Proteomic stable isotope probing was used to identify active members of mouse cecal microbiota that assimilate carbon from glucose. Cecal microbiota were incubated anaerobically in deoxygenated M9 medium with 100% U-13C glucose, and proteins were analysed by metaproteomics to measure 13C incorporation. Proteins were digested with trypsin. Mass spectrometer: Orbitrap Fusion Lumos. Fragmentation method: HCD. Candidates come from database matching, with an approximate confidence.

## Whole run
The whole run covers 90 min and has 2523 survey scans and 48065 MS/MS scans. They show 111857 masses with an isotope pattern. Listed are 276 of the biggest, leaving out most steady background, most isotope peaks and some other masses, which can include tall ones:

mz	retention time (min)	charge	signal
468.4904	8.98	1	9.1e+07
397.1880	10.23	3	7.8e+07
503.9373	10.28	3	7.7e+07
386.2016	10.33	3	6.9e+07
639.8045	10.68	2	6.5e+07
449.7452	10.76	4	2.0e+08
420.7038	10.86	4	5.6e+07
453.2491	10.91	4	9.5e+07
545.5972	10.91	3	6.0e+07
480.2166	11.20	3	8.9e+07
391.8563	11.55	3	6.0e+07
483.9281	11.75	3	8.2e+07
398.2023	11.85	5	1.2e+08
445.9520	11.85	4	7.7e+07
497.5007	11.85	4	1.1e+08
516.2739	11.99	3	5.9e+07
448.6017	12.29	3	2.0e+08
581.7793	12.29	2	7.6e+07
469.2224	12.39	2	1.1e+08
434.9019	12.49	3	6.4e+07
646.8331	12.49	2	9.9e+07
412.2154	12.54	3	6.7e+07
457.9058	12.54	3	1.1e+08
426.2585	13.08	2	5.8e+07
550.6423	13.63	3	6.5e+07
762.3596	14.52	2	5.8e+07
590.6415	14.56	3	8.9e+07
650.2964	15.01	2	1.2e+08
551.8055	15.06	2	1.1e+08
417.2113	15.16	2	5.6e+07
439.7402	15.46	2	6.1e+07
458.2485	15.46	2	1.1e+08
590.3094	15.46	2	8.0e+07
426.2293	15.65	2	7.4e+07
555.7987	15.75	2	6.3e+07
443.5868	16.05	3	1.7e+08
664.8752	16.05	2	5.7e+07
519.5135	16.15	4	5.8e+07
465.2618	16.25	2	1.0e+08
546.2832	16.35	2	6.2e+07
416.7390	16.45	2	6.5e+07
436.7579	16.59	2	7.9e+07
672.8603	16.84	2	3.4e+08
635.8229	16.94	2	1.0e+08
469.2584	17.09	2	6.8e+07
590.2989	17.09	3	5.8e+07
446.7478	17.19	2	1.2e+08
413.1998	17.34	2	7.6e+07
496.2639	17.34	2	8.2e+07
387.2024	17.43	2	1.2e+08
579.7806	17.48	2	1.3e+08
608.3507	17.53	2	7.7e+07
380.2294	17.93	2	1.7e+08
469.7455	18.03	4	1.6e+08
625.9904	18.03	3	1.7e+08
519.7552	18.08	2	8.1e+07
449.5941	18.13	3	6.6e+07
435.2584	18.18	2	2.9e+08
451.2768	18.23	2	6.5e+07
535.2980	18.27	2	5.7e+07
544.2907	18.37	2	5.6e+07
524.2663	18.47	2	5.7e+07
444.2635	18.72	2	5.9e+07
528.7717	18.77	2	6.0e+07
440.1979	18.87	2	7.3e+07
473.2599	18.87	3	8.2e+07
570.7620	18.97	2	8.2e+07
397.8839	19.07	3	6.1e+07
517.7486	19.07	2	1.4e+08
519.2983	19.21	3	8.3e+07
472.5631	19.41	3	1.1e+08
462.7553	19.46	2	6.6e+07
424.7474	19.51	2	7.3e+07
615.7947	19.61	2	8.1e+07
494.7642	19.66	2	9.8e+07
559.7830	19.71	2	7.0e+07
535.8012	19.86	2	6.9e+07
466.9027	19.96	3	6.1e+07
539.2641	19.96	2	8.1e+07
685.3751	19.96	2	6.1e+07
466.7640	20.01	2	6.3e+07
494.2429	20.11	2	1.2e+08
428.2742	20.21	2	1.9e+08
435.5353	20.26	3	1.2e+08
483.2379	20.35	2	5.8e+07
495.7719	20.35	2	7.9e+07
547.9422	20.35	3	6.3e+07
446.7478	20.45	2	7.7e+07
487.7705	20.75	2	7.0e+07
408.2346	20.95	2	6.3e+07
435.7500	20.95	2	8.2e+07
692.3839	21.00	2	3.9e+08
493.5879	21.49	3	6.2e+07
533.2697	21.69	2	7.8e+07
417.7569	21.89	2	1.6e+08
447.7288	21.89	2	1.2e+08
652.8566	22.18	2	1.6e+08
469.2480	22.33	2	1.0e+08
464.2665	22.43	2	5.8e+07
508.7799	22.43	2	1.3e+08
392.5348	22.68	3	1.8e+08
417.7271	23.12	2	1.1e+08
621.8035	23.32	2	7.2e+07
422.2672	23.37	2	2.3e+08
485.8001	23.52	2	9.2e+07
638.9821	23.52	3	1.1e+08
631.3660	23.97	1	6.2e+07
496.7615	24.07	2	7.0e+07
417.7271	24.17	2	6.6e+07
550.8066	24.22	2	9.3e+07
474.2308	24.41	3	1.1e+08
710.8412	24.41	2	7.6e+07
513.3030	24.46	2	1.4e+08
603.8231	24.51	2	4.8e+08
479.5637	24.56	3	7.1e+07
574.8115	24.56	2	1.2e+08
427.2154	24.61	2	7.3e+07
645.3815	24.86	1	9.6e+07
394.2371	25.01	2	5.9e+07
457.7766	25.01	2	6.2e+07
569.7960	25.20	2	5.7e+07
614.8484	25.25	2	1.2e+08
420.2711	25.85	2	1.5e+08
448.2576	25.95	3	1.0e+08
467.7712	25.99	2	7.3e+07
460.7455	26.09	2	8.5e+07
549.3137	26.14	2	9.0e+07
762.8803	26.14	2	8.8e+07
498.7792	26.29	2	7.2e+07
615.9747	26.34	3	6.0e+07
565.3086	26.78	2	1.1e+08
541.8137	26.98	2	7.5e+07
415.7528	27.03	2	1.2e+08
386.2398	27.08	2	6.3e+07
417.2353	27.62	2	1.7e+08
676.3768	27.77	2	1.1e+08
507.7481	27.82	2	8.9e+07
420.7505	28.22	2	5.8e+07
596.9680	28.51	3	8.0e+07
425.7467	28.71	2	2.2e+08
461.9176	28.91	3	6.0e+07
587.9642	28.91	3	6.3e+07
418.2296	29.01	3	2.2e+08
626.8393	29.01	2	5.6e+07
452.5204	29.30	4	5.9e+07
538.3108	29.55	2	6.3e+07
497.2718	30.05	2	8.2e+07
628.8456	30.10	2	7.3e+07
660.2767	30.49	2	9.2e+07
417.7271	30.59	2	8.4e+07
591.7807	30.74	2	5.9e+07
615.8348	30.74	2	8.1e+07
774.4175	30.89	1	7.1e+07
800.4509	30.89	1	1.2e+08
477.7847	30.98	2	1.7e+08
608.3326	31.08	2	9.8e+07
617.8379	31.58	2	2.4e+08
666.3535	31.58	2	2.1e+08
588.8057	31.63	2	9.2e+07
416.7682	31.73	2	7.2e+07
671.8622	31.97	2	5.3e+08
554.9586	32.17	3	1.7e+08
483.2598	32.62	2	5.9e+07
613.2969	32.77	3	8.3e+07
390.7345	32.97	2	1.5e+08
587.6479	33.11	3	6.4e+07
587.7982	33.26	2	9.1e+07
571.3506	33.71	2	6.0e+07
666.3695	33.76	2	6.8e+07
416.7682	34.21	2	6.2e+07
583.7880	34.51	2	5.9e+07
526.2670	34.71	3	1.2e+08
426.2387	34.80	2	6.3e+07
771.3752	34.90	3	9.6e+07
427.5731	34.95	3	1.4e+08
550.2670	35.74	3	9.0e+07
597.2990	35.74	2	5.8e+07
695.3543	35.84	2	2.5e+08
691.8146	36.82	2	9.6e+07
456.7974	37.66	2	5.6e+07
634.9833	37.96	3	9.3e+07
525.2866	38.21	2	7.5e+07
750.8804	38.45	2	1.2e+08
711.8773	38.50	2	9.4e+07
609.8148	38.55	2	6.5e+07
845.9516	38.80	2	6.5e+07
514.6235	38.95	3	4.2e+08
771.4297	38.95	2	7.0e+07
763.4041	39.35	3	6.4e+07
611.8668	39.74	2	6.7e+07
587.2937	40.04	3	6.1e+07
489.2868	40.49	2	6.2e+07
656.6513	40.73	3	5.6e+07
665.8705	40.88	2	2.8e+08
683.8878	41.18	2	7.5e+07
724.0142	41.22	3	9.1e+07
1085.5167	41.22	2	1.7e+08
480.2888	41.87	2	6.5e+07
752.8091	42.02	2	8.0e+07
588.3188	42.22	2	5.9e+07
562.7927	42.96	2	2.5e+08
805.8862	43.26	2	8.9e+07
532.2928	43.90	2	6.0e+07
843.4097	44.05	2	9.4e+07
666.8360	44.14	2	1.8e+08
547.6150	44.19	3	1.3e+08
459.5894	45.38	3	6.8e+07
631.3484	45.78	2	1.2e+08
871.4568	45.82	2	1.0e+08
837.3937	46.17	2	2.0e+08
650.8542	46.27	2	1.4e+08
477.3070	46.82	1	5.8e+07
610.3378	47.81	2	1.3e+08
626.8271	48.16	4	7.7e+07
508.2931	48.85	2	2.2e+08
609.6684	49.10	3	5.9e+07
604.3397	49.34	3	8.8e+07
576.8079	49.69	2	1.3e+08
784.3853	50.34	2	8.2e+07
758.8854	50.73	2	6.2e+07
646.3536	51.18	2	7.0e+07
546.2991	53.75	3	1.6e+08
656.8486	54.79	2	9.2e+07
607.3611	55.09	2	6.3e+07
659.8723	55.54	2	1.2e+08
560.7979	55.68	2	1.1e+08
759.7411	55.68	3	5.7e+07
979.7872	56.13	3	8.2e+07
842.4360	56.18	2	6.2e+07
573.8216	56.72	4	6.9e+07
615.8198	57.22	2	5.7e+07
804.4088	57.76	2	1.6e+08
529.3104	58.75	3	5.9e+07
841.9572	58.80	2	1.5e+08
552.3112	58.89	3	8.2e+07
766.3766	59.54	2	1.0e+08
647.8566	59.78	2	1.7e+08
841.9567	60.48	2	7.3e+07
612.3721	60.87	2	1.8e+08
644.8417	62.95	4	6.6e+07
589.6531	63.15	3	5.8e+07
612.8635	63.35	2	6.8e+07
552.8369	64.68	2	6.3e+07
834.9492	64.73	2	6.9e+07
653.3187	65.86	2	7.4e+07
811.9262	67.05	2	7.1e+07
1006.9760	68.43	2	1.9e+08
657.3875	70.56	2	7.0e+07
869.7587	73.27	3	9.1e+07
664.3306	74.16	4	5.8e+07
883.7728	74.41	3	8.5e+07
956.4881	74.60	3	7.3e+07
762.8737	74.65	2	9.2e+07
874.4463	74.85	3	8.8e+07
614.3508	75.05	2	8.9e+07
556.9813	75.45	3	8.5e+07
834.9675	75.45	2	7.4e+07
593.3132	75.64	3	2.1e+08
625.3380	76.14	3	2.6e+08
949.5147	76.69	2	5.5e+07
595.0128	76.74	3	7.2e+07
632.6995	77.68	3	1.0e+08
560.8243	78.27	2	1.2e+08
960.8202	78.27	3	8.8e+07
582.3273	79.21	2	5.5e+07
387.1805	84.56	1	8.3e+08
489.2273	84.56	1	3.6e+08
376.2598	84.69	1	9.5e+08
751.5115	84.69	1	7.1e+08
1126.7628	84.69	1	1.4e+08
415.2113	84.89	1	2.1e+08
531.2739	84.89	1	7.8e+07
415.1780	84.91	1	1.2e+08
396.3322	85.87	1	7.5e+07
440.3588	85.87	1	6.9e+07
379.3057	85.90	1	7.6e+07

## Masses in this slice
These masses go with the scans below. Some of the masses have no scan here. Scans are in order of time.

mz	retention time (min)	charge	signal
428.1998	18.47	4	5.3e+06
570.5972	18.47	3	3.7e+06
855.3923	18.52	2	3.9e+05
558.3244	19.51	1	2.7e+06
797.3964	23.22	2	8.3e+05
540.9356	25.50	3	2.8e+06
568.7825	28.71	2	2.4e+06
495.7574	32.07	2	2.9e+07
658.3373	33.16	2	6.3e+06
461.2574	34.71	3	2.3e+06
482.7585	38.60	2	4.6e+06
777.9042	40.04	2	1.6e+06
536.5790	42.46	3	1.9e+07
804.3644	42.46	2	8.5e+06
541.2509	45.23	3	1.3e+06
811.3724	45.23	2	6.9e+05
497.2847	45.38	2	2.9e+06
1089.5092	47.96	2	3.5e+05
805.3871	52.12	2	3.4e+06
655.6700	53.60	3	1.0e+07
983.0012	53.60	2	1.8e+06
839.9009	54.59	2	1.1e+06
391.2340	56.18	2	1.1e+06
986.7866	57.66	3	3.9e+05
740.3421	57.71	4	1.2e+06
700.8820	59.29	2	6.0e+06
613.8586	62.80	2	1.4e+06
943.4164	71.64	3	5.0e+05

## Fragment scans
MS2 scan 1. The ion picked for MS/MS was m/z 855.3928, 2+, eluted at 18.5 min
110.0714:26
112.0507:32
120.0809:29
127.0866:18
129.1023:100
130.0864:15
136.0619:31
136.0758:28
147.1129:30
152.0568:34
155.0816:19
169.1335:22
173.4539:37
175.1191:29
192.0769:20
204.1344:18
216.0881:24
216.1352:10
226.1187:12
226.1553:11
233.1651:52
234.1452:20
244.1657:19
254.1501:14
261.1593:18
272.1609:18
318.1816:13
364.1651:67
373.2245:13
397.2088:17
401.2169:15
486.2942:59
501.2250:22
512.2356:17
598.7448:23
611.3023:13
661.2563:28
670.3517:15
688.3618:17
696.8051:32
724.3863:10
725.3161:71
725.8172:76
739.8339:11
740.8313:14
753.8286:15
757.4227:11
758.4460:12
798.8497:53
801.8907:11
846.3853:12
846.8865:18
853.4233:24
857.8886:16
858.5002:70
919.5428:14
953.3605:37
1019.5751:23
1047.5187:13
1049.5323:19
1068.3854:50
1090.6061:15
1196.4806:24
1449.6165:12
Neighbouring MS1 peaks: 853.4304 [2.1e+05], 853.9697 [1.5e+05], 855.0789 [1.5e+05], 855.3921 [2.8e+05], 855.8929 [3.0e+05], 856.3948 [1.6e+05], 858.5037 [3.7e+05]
Peptide call: IFGPVKDYEC[Carbamidomethyl]HC[Carbamidomethyl]GK (0.99)
Annotated peaks: 147.1129 y1; 204.1344 y2; 364.1651 y3; 501.2250 y4; 661.2563 y5; 953.3605 y7; 1068.3854 y8; 1196.4806 y9; 598.7448 y9^2; 696.8051 y11^2; 1449.6165 y12; 725.3161 y12^2; 798.8497 y13^2; 261.1593 b2; 318.1816 b3; 757.4227 b7; 1049.5323 b9; 753.8286 b12^2; 129.1023 y1-H2O; 130.0864 y1-NH3; 233.1651 a2; 846.3853 prec-H2O^2; 846.8865 prec-NH3^2; 127.0866 int(GP-CO); 155.0816 int(GP); 254.1501 int(GPV); 401.2169 int(FGPV); 110.0714 imm. H; 120.0809 imm. F; 136.0758 imm. Y; 725.8172 y12^2 iso1

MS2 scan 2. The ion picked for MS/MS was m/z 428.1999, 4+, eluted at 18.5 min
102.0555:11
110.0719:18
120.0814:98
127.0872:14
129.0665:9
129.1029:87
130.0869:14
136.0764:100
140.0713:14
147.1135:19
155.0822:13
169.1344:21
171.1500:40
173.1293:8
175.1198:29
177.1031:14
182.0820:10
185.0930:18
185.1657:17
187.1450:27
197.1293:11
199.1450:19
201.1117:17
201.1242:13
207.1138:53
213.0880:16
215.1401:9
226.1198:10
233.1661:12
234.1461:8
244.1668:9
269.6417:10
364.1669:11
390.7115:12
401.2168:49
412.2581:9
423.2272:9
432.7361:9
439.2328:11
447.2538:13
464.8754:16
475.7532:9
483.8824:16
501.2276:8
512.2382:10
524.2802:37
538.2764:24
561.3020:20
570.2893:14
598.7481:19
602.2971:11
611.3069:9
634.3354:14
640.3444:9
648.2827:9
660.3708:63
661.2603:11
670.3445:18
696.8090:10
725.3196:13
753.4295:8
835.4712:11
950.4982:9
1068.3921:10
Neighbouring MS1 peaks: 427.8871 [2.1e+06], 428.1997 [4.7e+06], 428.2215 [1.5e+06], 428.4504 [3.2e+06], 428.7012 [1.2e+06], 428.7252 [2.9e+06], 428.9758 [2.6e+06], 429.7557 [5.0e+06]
The same neutral mass as scan 1, in a different charge state and at about the same time. Shared peaks include scan 1's y1, y3, y4, y5, y8, y9^2, y11^2 and y12^2.
Peptide call: IFGPVKDYEC[Carbamidomethyl]HC[Carbamidomethyl]GK (0.99)
Annotated peaks: 147.1135 y1; 364.1669 y3; 501.2276 y4; 661.2603 y5; 1068.3921 y8; 598.7481 y9^2; 648.2827 y10^2; 696.8090 y11^2; 464.8754 y11^3; 725.3196 y12^2; 483.8824 y12^3; 129.1029 y1-H2O; 130.0869 y1-NH3; 233.1661 a2; 102.0555 imm. E; 110.0719 imm. H; 120.0814 imm. F; 136.0764 imm. Y

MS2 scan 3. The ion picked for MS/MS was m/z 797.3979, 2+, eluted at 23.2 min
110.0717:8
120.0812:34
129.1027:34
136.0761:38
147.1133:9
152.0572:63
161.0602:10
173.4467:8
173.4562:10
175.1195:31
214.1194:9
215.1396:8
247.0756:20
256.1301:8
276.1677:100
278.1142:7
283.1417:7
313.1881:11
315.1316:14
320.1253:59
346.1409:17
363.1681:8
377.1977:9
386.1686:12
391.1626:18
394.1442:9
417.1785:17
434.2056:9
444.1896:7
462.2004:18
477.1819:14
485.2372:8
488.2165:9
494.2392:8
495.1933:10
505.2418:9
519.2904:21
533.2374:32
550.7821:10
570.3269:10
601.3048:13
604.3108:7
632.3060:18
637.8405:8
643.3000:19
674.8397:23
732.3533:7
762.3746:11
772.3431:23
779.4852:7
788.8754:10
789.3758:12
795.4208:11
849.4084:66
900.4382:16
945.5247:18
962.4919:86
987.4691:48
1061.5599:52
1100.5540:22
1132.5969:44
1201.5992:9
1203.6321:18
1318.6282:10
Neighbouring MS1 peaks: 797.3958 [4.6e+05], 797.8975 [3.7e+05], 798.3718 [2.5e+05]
Peptide call: FGDAAAVISQDKDTR (0.99)
Annotated peaks: 175.1195 y1; 276.1677 y2; 519.2904 y4; 762.3746 y6; 849.4084 y7; 962.4919 y8; 1061.5599 y9; 1132.5969 y10; 1203.6321 y11; 637.8405 y12^2; 320.1253 b3; 391.1626 b4; 462.2004 b5; 533.2374 b6; 632.3060 b7; 1318.6282 b13; 444.1896 b5-H2O; 363.1681 a4; 434.2056 a5; 505.2418 a6; 604.3108 a7; 214.1194 int(AAA); 313.1881 int(AAAV); 315.1316 int(GDAA); 120.0812 imm. F
Probably mixed in: MDFTLSKEHEMAR/2 at m/z 797.87, with 247.0756 b2; 377.1977 y3; 394.1442 b3; 495.1933 b4; 643.3000 y5; 772.3431 y6; 900.4382 y7; 987.4691 y8; 1100.5540 y9; 1201.5992 y10

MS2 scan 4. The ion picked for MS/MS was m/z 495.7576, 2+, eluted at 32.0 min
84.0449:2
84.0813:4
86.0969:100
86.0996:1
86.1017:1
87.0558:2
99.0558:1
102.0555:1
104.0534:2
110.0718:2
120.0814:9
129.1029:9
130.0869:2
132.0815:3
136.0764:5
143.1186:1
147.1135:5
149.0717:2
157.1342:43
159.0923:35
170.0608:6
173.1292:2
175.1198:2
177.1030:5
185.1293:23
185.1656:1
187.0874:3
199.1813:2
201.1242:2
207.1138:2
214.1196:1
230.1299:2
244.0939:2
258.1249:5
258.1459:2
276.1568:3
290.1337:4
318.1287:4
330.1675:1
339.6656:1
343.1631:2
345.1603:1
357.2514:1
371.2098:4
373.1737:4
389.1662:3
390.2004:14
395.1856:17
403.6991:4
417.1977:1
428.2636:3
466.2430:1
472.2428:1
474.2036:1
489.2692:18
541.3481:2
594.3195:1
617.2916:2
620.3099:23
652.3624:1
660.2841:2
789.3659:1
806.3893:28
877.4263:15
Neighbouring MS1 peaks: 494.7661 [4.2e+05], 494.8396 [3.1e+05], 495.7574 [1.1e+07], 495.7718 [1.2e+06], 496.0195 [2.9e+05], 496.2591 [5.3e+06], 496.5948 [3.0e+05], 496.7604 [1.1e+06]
Peptide call: IAWMVNEK (0.99)
Annotated peaks: 147.1135 y1; 276.1568 y2; 390.2004 y3; 489.2692 y4; 620.3099 y5; 806.3893 y6; 403.6991 y6^2; 877.4263 y7; 185.1293 b2; 371.2098 b3; 129.1029 y1-H2O; 130.0869 y1-NH3; 258.1459 y2-H2O; 373.1737 y3-NH3; 472.2428 y4-NH3; 789.3659 y6-NH3; 395.1856 y6-NH3^2; 157.1342 a2; 214.1196 int(VN); 230.1299 int(AW-CO); 244.0939 int(NE); 258.1249 int(AW); 290.1337 int(WM-CO); 318.1287 int(WM); 343.1631 int(VNE); 345.1603 int(MVN); 389.1662 int(AWM); 417.1977 int(WMV); 474.2036 int(MVNE); 84.0449 imm. E-H2O; 84.0813 imm. K-NH3; 86.0969 imm. L/I; 87.0558 imm. N; 102.0555 imm. E; 104.0534 imm. M; 159.0923 imm. W

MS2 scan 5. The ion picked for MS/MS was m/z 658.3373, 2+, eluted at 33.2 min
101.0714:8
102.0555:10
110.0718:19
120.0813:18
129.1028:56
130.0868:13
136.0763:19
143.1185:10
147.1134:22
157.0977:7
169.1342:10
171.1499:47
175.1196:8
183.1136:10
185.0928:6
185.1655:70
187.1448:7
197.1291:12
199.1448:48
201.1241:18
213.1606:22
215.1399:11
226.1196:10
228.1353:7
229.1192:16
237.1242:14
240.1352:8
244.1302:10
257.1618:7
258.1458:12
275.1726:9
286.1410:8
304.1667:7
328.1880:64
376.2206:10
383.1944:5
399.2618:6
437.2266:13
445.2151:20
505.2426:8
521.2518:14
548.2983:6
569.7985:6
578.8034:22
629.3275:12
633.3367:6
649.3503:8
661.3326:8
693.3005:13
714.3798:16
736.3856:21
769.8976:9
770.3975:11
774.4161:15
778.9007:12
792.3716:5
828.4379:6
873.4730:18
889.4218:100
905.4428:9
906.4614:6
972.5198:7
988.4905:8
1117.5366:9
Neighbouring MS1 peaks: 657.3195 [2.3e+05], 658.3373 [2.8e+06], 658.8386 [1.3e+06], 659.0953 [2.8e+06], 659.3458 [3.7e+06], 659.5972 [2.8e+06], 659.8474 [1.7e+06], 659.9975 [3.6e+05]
Peptide call: TAGLFGNMLYTK (0.35)
Annotated peaks: 147.1134 y1; 661.3326 b7; 792.3716 b8; 905.4428 b9; 129.1028 y1-H2O; 130.0868 y1-NH3; 633.3367 a7; 120.0813 imm. F; 136.0763 imm. Y

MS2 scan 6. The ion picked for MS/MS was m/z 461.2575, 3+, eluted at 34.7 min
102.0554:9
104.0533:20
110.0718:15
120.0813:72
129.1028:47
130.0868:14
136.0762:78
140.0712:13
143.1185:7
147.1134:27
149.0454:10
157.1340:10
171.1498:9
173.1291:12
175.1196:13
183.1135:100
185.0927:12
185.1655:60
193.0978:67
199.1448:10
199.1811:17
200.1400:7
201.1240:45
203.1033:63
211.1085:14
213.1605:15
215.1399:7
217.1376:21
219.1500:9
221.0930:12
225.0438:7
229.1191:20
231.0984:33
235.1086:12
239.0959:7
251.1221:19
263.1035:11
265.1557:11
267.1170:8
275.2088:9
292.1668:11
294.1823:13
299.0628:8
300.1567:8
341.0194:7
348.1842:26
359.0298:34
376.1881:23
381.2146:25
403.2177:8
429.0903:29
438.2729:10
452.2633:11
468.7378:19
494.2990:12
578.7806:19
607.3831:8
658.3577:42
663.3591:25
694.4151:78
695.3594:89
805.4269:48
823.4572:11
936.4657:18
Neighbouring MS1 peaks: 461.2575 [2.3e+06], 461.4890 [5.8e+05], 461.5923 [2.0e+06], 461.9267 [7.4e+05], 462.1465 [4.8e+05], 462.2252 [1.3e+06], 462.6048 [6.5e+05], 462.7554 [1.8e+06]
Peptide call: VIIDFVPNHTAR (0.90)
Annotated peaks: 175.1196 y1; 695.3594 y6; 348.1842 y6^2; 213.1605 b2; 185.1655 a2; 110.0718 imm. H; 120.0813 imm. F
Probably mixed in: EVGYMFGYYKK/3 at m/z 462.23, with 147.1134 y1; 229.1191 b2; 275.2088 y2; 438.2729 y3; 658.3577 y5; 805.4269 y6; 936.4657 y7

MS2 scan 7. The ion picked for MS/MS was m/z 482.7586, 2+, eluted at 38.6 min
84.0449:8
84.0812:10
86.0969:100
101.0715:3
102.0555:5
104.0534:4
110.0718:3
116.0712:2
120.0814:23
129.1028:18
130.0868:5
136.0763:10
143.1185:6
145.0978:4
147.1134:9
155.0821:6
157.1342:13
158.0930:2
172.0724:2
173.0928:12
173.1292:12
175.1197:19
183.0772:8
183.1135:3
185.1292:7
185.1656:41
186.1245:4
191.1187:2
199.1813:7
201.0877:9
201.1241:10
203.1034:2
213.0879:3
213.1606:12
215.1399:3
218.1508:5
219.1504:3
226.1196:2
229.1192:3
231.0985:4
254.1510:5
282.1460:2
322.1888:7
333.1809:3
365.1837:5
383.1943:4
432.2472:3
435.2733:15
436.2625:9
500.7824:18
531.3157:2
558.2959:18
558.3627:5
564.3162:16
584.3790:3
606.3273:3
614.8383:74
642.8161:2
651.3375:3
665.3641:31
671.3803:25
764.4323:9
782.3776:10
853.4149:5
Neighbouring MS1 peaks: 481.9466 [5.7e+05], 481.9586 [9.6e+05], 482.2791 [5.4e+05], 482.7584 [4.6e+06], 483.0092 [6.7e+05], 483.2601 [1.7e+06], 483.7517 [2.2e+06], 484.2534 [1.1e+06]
Peptide call: EAVTELFR (0.99)
Annotated peaks: 175.1197 y1; 322.1888 y2; 435.2733 y3; 564.3162 y4; 665.3641 y5; 764.4323 y6; 201.0877 b2; 158.0930 y1-NH3; 183.0772 b2-H2O; 282.1460 b3-H2O; 383.1943 b4-H2O; 102.0555 a1; 173.0928 a2; 84.0449 imm. E-H2O; 86.0969 imm. L/I; 120.0814 imm. F

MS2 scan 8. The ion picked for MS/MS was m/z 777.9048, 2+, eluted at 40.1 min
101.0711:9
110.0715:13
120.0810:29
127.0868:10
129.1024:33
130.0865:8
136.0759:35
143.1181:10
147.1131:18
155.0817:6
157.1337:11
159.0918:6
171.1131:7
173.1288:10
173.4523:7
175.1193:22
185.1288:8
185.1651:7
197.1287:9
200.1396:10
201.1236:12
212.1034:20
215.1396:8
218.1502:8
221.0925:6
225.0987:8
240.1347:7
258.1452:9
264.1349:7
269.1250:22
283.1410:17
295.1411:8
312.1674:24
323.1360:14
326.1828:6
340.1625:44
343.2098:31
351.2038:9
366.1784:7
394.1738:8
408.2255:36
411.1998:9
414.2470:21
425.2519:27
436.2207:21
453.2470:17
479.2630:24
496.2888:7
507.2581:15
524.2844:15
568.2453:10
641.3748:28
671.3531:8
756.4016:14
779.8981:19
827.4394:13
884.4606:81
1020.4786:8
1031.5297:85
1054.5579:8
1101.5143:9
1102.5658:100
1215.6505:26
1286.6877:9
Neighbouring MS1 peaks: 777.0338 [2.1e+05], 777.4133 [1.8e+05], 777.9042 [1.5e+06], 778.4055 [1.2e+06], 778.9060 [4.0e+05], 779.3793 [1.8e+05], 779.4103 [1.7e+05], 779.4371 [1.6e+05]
Peptide call: GPNALAFGADQVAPAR (0.99)
Annotated peaks: 175.1193 y1; 343.2098 y3; 414.2470 y4; 641.3748 y6; 756.4016 y7; 827.4394 y8; 884.4606 y9; 1031.5297 y10; 1102.5658 y11; 1215.6505 y12; 1286.6877 y13; 155.0817 b2; 269.1250 b3; 340.1625 b4; 453.2470 b5; 524.2844 b6; 671.3531 b7; 326.1828 y3-NH3; 496.2888 y5-NH3; 323.1360 b4-NH3; 436.2207 b5-NH3; 507.2581 b6-NH3; 127.0868 a2; 312.1674 a4; 425.2519 a5; 143.1181 int(VA-CO); 157.1337 int(AL-CO); 171.1131 int(VA); 185.1288 int(AL); 212.1034 int(PN); 240.1347 int(APA); 283.1410 int(PNA); 101.0711 imm. Q; 120.0810 imm. F

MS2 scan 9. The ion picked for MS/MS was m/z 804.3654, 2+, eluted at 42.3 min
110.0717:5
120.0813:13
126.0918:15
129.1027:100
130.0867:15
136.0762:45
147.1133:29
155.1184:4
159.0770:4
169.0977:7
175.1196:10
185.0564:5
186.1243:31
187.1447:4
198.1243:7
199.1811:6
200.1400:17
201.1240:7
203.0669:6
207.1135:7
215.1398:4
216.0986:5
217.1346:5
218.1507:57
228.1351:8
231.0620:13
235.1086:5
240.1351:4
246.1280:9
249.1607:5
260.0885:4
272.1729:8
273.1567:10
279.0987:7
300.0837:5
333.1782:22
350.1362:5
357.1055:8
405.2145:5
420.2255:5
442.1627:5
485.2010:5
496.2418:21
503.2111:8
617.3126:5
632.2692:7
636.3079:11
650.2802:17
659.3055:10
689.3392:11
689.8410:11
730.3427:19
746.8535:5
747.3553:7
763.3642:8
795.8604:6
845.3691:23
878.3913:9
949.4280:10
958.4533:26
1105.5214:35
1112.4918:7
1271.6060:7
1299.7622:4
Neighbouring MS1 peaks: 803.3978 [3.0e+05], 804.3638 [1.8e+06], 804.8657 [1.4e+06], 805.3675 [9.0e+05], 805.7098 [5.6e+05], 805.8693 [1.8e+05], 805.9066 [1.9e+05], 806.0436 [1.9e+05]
Peptide call: DDSGKFLDAYYDAK (0.99)
Annotated peaks: 147.1133 y1; 218.1507 y2; 333.1782 y3; 496.2418 y4; 659.3055 y5; 730.3427 y6; 845.3691 y7; 958.4533 y8; 1105.5214 y9; 617.3126 y10^2; 689.3392 y12^2; 746.8535 y13^2; 231.0620 b2; 503.2111 b5; 650.2802 b6; 763.3642 b7; 878.3913 b8; 949.4280 b9; 1112.4918 b10; 129.1027 y1-H2O; 130.0867 y1-NH3; 200.1400 y2-H2O; 201.1240 y2-NH3; 300.0837 b3-H2O; 357.1055 b4-H2O; 485.2010 b5-H2O; 632.2692 b6-H2O; 203.0669 a2; 795.8604 prec-NH3^2; 186.1243 int(GK); 207.1135 int(AY-CO); 235.1086 int(AY); 260.0885 int(DSG); 273.1567 int(SGK); 279.0987 int(YD); 350.1362 int(DAY); 420.2255 int(SGKF); 442.1627 int(YYD); 120.0813 imm. F; 136.0762 imm. Y; 689.8410 y12^2 iso1; 747.3553 y13^2 iso1

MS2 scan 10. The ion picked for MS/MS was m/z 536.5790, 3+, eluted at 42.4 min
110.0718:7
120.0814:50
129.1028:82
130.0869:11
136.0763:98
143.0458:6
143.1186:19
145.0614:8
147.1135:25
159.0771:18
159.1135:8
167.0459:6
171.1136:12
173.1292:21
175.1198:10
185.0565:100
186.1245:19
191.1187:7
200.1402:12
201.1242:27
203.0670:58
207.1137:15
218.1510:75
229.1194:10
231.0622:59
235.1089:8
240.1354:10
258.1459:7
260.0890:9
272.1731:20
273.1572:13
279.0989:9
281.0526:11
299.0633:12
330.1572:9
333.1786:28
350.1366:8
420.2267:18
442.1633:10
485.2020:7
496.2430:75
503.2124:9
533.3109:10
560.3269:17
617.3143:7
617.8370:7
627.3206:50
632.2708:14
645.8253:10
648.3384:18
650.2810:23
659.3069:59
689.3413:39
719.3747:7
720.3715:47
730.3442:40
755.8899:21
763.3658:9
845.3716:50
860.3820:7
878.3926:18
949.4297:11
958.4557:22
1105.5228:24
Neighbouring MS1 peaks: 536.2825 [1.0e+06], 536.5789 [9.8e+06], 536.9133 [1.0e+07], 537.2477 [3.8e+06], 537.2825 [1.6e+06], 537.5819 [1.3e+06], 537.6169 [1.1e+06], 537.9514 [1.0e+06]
The same neutral mass as scan 9, in a different charge state and at about the same time. Shared peaks include that scan's y4, y5, y6, y7, y8, y9, y10^2 and y12^2.
Peptide call: DDSGKFLDAYYDAK (0.99)
Annotated peaks: 147.1135 y1; 218.1510 y2; 333.1786 y3; 496.2430 y4; 659.3069 y5; 330.1572 y5^2; 730.3442 y6; 845.3716 y7; 958.4557 y8; 1105.5228 y9; 617.3143 y10^2; 645.8253 y11^2; 689.3413 y12^2; 231.0622 b2; 503.2124 b5; 650.2810 b6; 763.3658 b7; 878.3926 b8; 949.4297 b9; 129.1028 y1-H2O; 130.0869 y1-NH3; 200.1402 y2-H2O; 201.1242 y2-NH3; 485.2020 b5-H2O; 632.2708 b6-H2O; 860.3820 b8-H2O; 203.0670 a2; 145.0614 int(SG); 186.1245 int(GK); 207.1137 int(AY-CO); 229.1194 int(LD); 235.1089 int(AY); 260.0890 int(DSG); 273.1572 int(SGK); 279.0989 int(YD); 350.1366 int(DAY); 420.2267 int(SGKF); 442.1633 int(YYD); 120.0814 imm. F; 136.0763 imm. Y

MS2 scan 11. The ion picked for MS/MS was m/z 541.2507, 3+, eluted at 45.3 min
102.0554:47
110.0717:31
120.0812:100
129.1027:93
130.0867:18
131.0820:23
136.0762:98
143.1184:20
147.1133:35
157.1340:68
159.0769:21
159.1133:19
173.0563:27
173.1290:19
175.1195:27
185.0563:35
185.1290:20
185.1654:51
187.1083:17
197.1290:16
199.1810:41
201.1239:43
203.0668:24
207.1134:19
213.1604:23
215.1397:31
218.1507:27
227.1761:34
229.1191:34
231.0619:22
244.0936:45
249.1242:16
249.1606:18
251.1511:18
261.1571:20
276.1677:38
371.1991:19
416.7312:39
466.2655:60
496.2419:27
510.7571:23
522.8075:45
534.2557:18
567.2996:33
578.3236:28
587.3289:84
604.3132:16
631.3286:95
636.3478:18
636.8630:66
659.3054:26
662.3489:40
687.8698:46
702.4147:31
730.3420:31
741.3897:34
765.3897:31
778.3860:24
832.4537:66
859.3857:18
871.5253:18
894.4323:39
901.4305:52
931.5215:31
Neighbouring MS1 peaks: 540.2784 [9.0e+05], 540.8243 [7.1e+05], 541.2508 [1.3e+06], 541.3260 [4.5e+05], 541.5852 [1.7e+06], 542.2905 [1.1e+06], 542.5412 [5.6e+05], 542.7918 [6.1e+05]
Peptide call: unknown

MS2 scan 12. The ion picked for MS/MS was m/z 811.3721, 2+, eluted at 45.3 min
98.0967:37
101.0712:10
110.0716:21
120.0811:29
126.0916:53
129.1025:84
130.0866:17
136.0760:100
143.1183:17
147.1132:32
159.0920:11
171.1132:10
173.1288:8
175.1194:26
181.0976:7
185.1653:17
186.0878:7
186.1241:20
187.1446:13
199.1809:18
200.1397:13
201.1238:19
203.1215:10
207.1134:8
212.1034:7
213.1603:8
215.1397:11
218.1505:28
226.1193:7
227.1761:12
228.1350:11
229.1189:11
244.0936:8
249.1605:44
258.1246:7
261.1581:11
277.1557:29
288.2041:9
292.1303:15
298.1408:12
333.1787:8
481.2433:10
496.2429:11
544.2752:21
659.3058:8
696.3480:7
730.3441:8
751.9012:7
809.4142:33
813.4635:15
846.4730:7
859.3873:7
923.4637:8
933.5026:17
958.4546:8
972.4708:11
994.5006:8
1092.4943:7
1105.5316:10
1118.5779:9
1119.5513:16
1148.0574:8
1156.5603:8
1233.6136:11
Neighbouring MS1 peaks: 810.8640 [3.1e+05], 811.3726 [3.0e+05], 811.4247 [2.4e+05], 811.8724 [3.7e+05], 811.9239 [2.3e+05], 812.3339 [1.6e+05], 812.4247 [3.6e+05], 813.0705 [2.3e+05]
Peptide call: unknown

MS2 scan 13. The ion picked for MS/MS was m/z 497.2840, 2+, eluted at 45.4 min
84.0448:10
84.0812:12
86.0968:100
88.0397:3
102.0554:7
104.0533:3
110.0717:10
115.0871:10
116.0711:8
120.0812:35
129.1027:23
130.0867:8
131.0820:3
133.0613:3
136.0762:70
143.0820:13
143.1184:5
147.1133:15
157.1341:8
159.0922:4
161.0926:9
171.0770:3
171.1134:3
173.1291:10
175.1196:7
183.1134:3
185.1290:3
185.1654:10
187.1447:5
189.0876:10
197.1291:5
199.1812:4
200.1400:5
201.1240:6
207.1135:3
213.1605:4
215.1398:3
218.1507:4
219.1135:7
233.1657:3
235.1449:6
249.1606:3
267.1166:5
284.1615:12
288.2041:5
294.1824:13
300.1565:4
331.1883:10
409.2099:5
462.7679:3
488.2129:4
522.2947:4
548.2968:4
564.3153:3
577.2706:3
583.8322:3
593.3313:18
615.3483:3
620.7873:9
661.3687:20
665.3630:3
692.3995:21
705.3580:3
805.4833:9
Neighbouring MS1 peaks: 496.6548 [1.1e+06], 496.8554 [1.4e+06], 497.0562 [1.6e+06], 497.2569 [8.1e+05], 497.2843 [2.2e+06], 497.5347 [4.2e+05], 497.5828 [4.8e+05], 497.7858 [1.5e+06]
Peptide call: TSIVFDIAK (0.99)
Annotated peaks: 147.1133 y1; 218.1507 y2; 593.3313 y5; 692.3995 y6; 805.4833 y7; 189.0876 b2; 129.1027 y1-H2O; 130.0867 y1-NH3; 200.1400 y2-H2O; 201.1240 y2-NH3; 171.0770 b2-H2O; 284.1615 b3-H2O; 161.0926 a2; 300.1565 int(DIA); 84.0812 imm. K-NH3; 86.0968 imm. L/I; 88.0397 imm. D; 120.0812 imm. F

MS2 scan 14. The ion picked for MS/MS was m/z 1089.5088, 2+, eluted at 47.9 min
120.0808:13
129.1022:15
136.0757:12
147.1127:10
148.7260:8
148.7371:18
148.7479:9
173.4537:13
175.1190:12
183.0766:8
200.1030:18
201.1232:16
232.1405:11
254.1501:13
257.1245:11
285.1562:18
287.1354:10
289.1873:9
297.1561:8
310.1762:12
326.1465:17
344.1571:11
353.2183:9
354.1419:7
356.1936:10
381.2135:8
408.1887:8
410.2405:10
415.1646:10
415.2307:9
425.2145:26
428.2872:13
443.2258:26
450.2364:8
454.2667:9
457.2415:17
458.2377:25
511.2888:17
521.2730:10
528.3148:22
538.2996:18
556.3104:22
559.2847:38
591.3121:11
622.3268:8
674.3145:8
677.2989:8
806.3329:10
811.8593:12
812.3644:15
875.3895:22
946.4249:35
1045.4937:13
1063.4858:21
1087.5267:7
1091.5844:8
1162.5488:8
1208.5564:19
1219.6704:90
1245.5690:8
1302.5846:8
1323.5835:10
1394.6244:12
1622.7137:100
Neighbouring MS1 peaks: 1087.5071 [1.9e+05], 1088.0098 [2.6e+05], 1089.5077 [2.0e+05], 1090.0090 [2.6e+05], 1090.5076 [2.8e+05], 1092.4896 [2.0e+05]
Peptide call: LSAQGVPMADYVASNDTPEGR (0.99)
Annotated peaks: 175.1190 y1; 232.1405 y2; 458.2377 y4; 559.2847 y5; 674.3145 y6; 875.3895 y8; 946.4249 y9; 1045.4937 y10; 1208.5564 y11; 1323.5835 y12; 1394.6244 y13; 1622.7137 y15; 811.8593 y15^2; 201.1232 b2; 457.2415 b5; 556.3104 b6; 344.1571 y3-NH3; 254.1501 b3-H2O; 538.2996 b6-H2O; 528.3148 a6; 200.1030 int(AQ); 257.1245 int(AQG); 285.1562 int(QGV); 287.1354 int(SAQ); 356.1936 int(AQGV); 415.1646 int(PMAD); 677.2989 int(PMADYV); 136.0757 imm. Y; 812.3644 y15^2 iso1

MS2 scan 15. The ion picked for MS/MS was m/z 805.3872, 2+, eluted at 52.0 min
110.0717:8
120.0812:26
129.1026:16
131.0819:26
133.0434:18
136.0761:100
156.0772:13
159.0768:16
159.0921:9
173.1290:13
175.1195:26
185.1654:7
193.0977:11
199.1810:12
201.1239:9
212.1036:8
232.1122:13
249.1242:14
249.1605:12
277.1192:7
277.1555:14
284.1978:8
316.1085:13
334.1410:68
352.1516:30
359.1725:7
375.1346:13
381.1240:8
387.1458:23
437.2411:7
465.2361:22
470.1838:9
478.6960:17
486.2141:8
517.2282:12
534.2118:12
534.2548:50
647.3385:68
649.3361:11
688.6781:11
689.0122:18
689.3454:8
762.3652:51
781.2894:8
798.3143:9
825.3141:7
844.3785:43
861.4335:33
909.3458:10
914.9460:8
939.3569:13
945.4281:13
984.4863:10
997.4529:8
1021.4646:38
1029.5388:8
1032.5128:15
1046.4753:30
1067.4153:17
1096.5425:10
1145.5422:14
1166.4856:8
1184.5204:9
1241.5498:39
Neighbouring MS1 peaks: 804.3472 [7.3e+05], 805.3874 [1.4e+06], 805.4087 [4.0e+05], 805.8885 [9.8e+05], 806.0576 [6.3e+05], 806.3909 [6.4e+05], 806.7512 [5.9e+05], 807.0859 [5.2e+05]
Peptide call: STYLVTTPNFVAC[Carbamidomethyl]H (0.99)
Annotated peaks: 156.0772 y1; 316.1085 y2; 387.1458 y3; 486.2141 y4; 844.3785 y7; 945.4281 y8; 1046.4753 y9; 1145.5422 y10; 352.1516 b3; 465.2361 b4; 334.1410 b3-H2O; 647.3385 b6-H2O; 437.2411 a4; 359.1725 int(PNF); 110.0717 imm. H; 120.0812 imm. F; 133.0434 imm. C(cam); 136.0761 imm. Y

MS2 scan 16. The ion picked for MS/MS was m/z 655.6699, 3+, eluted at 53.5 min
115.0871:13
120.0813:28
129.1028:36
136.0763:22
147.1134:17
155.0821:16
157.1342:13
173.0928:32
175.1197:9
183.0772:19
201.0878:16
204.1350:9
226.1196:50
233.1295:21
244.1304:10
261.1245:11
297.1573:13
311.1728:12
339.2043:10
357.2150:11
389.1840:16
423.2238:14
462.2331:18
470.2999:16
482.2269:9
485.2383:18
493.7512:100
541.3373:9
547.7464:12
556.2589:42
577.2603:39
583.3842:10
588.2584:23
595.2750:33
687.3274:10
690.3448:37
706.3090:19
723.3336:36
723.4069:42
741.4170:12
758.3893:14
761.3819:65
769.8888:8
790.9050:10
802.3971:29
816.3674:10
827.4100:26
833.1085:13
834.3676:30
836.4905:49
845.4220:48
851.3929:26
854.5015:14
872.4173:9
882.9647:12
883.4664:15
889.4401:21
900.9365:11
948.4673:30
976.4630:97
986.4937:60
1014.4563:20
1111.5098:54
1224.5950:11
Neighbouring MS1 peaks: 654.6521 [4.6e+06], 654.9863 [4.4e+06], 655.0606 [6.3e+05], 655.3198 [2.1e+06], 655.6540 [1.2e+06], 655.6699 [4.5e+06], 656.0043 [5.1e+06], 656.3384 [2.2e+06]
Peptide call: EAALDKILPYQQGDFEK (0.99)
Annotated peaks: 147.1134 y1; 423.2238 y3; 595.2750 y5; 723.3336 y6; 851.3929 y7; 1014.4563 y8; 1111.5098 y9; 556.2589 y9^2; 1224.5950 y10; 790.9050 y13^2; 882.9647 y15^2; 201.0878 b2; 741.4170 b7; 854.5015 b8; 129.1028 y1-H2O; 577.2603 y5-H2O; 706.3090 y6-NH3; 834.3676 y7-NH3; 547.7464 y9-NH3^2; 183.0772 b2-H2O; 482.2269 b5-H2O; 723.4069 b7-H2O; 836.4905 b8-H2O; 173.0928 a2; 244.1304 a3; 233.1295 int(PY-CO); 261.1245 int(PY); 357.2150 int(LDK); 389.1840 int(PYQ); 470.2999 int(LDKI); 120.0813 imm. F; 136.0763 imm. Y; 883.4664 y15^2 iso1

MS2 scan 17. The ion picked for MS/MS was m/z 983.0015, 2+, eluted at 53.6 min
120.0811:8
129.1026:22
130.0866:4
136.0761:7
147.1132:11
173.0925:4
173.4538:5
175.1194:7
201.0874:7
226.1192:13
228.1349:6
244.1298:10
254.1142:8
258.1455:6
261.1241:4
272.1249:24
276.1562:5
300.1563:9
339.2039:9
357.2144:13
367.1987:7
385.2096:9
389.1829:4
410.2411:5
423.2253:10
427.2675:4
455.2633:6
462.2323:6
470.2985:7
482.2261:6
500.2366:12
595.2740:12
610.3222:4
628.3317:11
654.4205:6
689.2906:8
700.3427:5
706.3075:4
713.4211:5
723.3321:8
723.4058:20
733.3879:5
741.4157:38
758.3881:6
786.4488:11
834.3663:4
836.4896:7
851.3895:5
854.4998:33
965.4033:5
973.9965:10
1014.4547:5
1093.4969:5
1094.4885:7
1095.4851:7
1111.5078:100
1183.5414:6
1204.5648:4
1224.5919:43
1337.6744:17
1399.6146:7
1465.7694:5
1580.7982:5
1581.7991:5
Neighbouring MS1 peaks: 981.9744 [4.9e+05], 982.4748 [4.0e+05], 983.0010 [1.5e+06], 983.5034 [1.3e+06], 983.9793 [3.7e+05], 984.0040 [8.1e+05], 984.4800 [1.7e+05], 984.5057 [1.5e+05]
The same neutral mass as scan 16, at another charge and at about the same time. Recurring here: scan 16's y1, y3, y5, y6, y7, y8, y9 and y10.
Peptide call: EAALDKILPYQQGDFEK (0.99)
Annotated peaks: 147.1132 y1; 276.1562 y2; 423.2253 y3; 595.2740 y5; 723.3321 y6; 851.3895 y7; 1014.4547 y8; 1111.5078 y9; 1224.5919 y10; 1337.6744 y11; 1465.7694 y12; 733.3879 y12^2; 1580.7982 y13; 201.0874 b2; 272.1249 b3; 385.2096 b4; 500.2366 b5; 628.3317 b6; 741.4157 b7; 854.4998 b8; 129.1026 y1-H2O; 130.0866 y1-NH3; 258.1455 y2-H2O; 706.3075 y6-NH3; 834.3663 y7-NH3; 1093.4969 y9-H2O; 1094.4885 y9-NH3; 254.1142 b3-H2O; 367.1987 b4-H2O; 482.2261 b5-H2O; 610.3222 b6-H2O; 723.4058 b7-H2O; 836.4896 b8-H2O; 173.0925 a2; 244.1298 a3; 357.2144 a4; 713.4211 a7; 973.9965 prec-H2O^2; 261.1241 int(PY); 300.1563 int(ALD); 389.1829 int(PYQ); 470.2985 int(LDKI); 689.2906 int(PYQQGD); 120.0811 imm. F; 136.0761 imm. Y; 1095.4851 y9-NH3 iso1; 1581.7991 y13 iso1

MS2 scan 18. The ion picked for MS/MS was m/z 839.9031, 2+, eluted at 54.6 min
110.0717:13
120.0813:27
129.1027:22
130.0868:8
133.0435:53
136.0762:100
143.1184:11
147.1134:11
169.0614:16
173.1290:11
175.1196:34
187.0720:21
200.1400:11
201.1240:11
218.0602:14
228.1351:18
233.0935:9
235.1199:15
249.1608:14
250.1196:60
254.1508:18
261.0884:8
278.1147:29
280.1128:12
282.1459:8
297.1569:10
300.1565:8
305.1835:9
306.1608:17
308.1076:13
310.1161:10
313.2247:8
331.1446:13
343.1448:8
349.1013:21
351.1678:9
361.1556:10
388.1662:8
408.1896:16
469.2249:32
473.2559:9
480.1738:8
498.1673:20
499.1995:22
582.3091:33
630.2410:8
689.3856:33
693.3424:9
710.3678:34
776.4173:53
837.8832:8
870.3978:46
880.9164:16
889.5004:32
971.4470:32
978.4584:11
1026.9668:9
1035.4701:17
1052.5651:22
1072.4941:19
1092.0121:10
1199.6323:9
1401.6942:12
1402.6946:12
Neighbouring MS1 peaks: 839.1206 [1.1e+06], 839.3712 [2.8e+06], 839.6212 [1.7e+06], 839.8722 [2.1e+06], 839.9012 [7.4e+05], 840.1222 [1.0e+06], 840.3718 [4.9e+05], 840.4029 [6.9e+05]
Peptide call: NYSDFYISPSSLGTK (0.99)
Annotated peaks: 147.1134 y1; 305.1835 y3; 689.3856 y7; 776.4173 y8; 889.5004 y9; 1052.5651 y10; 1199.6323 y11; 1401.6942 y13; 278.1147 b2; 480.1738 b4; 129.1027 y1-H2O; 130.0868 y1-NH3; 261.0884 b2-NH3; 250.1196 a2; 120.0813 imm. F; 136.0762 imm. Y; 1402.6946 y13 iso1

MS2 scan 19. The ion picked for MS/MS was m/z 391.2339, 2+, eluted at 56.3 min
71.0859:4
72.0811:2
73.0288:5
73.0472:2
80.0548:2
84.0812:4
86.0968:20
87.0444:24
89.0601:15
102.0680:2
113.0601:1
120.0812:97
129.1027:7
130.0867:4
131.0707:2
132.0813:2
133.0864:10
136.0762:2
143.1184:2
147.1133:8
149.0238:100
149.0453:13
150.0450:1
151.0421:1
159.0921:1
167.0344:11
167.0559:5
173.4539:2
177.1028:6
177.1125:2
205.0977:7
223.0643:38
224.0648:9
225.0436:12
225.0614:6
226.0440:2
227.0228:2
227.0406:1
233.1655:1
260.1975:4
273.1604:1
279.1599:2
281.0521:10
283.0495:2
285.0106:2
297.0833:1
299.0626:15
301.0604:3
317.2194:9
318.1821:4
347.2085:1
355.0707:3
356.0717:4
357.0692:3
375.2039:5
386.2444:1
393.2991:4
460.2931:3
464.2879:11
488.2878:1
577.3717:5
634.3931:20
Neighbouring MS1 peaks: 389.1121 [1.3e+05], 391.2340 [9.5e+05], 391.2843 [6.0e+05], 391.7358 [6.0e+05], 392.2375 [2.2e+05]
Peptide call: FGLFGLK (0.90)
Annotated peaks: 147.1133 y1; 260.1975 y2; 317.2194 y3; 464.2879 y4; 577.3717 y5; 634.3931 y6; 205.0977 b2; 318.1821 b3; 129.1027 y1-H2O; 130.0867 y1-NH3; 177.1028 a2; 375.2039 int(GLFG); 84.0812 imm. K-NH3; 86.0968 imm. L/I; 120.0812 imm. F

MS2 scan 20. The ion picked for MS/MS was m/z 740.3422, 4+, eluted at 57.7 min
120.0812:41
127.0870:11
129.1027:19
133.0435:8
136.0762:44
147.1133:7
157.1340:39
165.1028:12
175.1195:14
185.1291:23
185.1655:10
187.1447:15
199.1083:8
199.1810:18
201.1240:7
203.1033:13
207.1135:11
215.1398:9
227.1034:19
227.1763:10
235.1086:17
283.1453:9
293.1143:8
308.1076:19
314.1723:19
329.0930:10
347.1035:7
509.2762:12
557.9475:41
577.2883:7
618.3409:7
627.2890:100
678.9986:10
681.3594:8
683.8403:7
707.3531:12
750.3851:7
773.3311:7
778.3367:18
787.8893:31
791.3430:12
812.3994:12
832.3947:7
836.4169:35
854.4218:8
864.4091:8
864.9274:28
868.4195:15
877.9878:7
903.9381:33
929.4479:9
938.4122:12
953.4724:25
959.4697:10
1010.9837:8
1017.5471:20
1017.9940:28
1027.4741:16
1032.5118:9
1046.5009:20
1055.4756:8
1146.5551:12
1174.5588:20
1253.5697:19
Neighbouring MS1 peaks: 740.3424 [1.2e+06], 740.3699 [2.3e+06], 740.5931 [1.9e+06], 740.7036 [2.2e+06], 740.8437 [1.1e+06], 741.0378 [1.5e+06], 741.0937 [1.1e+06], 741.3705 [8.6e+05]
Peptide call: EGC[Carbamidomethyl]PTFVFYEGPPSANGMPGIHHVMAR (0.90)
Annotated peaks: 175.1195 y1; 750.3851 y6; 1017.5471 y9; 509.2762 y9^2; 787.8893 y15^2; 836.4169 y16^2; 557.9475 y16^3; 864.9274 y17^2; 929.4479 y18^2; 1010.9837 y19^2; 347.1035 b3; 791.3430 b7; 938.4122 b8; 329.0930 b3-H2O; 773.3311 b7-H2O; 120.0812 imm. F; 133.0435 imm. C(cam); 136.0762 imm. Y

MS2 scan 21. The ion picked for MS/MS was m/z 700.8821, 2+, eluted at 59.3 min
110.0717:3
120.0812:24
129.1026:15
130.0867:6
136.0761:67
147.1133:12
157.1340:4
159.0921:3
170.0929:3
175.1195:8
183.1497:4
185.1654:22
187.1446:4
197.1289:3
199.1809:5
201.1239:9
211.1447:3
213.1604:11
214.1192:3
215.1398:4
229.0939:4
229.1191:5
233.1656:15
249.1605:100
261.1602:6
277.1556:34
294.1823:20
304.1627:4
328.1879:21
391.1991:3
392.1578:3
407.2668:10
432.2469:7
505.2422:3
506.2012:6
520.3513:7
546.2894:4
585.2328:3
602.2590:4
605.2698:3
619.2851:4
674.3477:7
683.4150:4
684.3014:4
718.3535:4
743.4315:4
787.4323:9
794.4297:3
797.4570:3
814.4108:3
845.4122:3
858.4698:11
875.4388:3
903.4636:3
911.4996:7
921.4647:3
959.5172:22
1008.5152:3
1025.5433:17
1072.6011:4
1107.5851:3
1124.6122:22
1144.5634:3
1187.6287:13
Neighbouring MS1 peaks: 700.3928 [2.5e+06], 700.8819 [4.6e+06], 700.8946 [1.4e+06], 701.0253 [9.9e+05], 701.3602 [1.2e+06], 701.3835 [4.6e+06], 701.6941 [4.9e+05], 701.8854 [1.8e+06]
Peptide call: YIVNNNYLIFK (0.99)
Annotated peaks: 147.1133 y1; 294.1823 y2; 407.2668 y3; 520.3513 y4; 683.4150 y5; 797.4570 y6; 911.4996 y7; 1025.5433 y8; 1124.6122 y9; 277.1556 b2; 718.3535 b6; 1107.5851 b9; 129.1026 y1-H2O; 130.0867 y1-NH3; 1008.5152 y8-NH3; 249.1605 a2; 214.1192 int(VN); 229.0939 int(NN); 233.1656 int(IF-CO); 261.1602 int(IF); 391.1991 int(NYL); 392.1578 int(NNY); 505.2422 int(NNYL); 506.2012 int(NNNY); 120.0812 imm. F; 136.0761 imm. Y
Probably mixed in: VLDITALQLEER/2 at m/z 700.39, with 175.1195 y1; 213.1604 b2; 304.1627 y2; 328.1879 b3; 546.2894 y4; 674.3477 y5; 787.4323 y6; 858.4698 y7; 959.5172 y8; 1072.6011 y9; 1187.6287 y10

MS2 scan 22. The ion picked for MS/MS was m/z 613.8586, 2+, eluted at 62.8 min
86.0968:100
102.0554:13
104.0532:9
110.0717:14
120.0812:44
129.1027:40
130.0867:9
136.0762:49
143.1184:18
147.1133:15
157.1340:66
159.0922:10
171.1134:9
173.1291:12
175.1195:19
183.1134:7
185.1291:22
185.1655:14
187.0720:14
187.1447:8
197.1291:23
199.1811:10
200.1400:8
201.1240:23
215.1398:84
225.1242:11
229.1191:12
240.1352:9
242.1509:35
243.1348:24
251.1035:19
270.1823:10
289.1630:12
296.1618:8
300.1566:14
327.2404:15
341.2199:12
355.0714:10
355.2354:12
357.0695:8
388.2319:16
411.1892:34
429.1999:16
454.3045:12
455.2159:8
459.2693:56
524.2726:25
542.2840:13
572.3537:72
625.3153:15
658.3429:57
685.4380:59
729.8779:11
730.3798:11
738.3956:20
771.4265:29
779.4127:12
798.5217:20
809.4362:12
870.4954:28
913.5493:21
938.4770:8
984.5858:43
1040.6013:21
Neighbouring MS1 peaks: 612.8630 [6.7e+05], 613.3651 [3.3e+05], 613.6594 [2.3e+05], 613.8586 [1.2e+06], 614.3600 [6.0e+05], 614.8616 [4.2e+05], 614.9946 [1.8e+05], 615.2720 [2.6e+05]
Peptide call: EIADLLIAVNR (0.98)
Annotated peaks: 175.1195 y1; 289.1630 y2; 388.2319 y3; 459.2693 y4; 572.3537 y5; 685.4380 y6; 798.5217 y7; 913.5493 y8; 984.5858 y9; 243.1348 b2; 429.1999 b4; 542.2840 b5; 225.1242 b2-H2O; 296.1618 b3-H2O; 411.1892 b4-H2O; 524.2726 b5-H2O; 102.0554 a1; 215.1398 a2; 143.1184 int(AV-CO); 157.1340 int(IA-CO); 171.1134 int(AV); 185.1291 int(IA); 187.0720 int(AD); 201.1240 int(DL-CO); 229.1191 int(DL); 300.1566 int(IAD); 86.0968 imm. L/I

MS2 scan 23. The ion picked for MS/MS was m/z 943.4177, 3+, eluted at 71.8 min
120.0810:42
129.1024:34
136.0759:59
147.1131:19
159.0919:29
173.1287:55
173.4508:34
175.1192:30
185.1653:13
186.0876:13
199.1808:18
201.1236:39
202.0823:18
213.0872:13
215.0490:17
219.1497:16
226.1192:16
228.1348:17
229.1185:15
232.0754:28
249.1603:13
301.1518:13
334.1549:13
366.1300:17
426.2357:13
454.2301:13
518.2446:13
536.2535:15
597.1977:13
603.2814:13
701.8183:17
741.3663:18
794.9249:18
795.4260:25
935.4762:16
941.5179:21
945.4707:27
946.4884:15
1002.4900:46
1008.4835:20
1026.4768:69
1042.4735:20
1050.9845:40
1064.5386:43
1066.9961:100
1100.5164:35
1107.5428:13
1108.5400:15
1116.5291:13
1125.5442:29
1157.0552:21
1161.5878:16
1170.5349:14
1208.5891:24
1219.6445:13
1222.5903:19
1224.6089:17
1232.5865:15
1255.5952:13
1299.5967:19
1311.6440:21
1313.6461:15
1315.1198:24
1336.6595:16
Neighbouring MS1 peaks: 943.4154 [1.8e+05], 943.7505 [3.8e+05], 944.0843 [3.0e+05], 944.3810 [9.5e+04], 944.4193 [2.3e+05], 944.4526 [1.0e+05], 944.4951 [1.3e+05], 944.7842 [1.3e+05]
Peptide call: AC[Carbamidomethyl]SDYVPDVAAFAQYQWDGGESHVR (0.90)
Annotated peaks: 175.1192 y1; 741.3663 y7; 1042.4735 y9; 1170.5349 y10; 1066.9961 y19^2; 1116.5291 y20^2; 232.0754 b2; 597.1977 b5; 366.1300 int(SDY); 454.2301 int(PDVAA); 120.0810 imm. F; 136.0759 imm. Y; 159.0919 imm. W

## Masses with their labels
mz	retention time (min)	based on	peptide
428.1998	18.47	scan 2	IFGPVKDYEC[Carbamidomethyl]HC[Carbamidomethyl]GK
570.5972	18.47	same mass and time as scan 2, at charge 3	IFGPVKDYEC[Carbamidomethyl]HC[Carbamidomethyl]GK
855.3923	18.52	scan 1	IFGPVKDYEC[Carbamidomethyl]HC[Carbamidomethyl]GK
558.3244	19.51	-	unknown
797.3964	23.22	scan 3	FGDAAAVISQDKDTR
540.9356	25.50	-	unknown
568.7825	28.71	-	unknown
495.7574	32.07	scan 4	IAWMVNEK
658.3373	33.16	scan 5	TAGLFGNMLYTK (only a guess)
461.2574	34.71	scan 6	VIIDFVPNHTAR
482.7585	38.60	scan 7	EAVTELFR
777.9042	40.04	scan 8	GPNALAFGADQVAPAR
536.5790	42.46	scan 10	DDSGKFLDAYYDAK
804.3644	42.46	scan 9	DDSGKFLDAYYDAK
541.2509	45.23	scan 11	unknown
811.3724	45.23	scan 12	unknown
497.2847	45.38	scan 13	TSIVFDIAK
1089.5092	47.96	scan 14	LSAQGVPMADYVASNDTPEGR
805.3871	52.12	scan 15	STYLVTTPNFVAC[Carbamidomethyl]H
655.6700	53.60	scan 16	EAALDKILPYQQGDFEK
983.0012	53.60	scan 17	EAALDKILPYQQGDFEK
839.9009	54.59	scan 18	NYSDFYISPSSLGTK
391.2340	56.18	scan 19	FGLFGLK
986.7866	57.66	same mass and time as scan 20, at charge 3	EGC[Carbamidomethyl]PTFVFYEGPPSANGMPGIHHVMAR
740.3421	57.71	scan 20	EGC[Carbamidomethyl]PTFVFYEGPPSANGMPGIHHVMAR
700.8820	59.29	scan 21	YIVNNNYLIFK
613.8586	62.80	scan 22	EIADLLIAVNR
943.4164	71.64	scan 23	AC[Carbamidomethyl]SDYVPDVAAFAQYQWDGGESHVR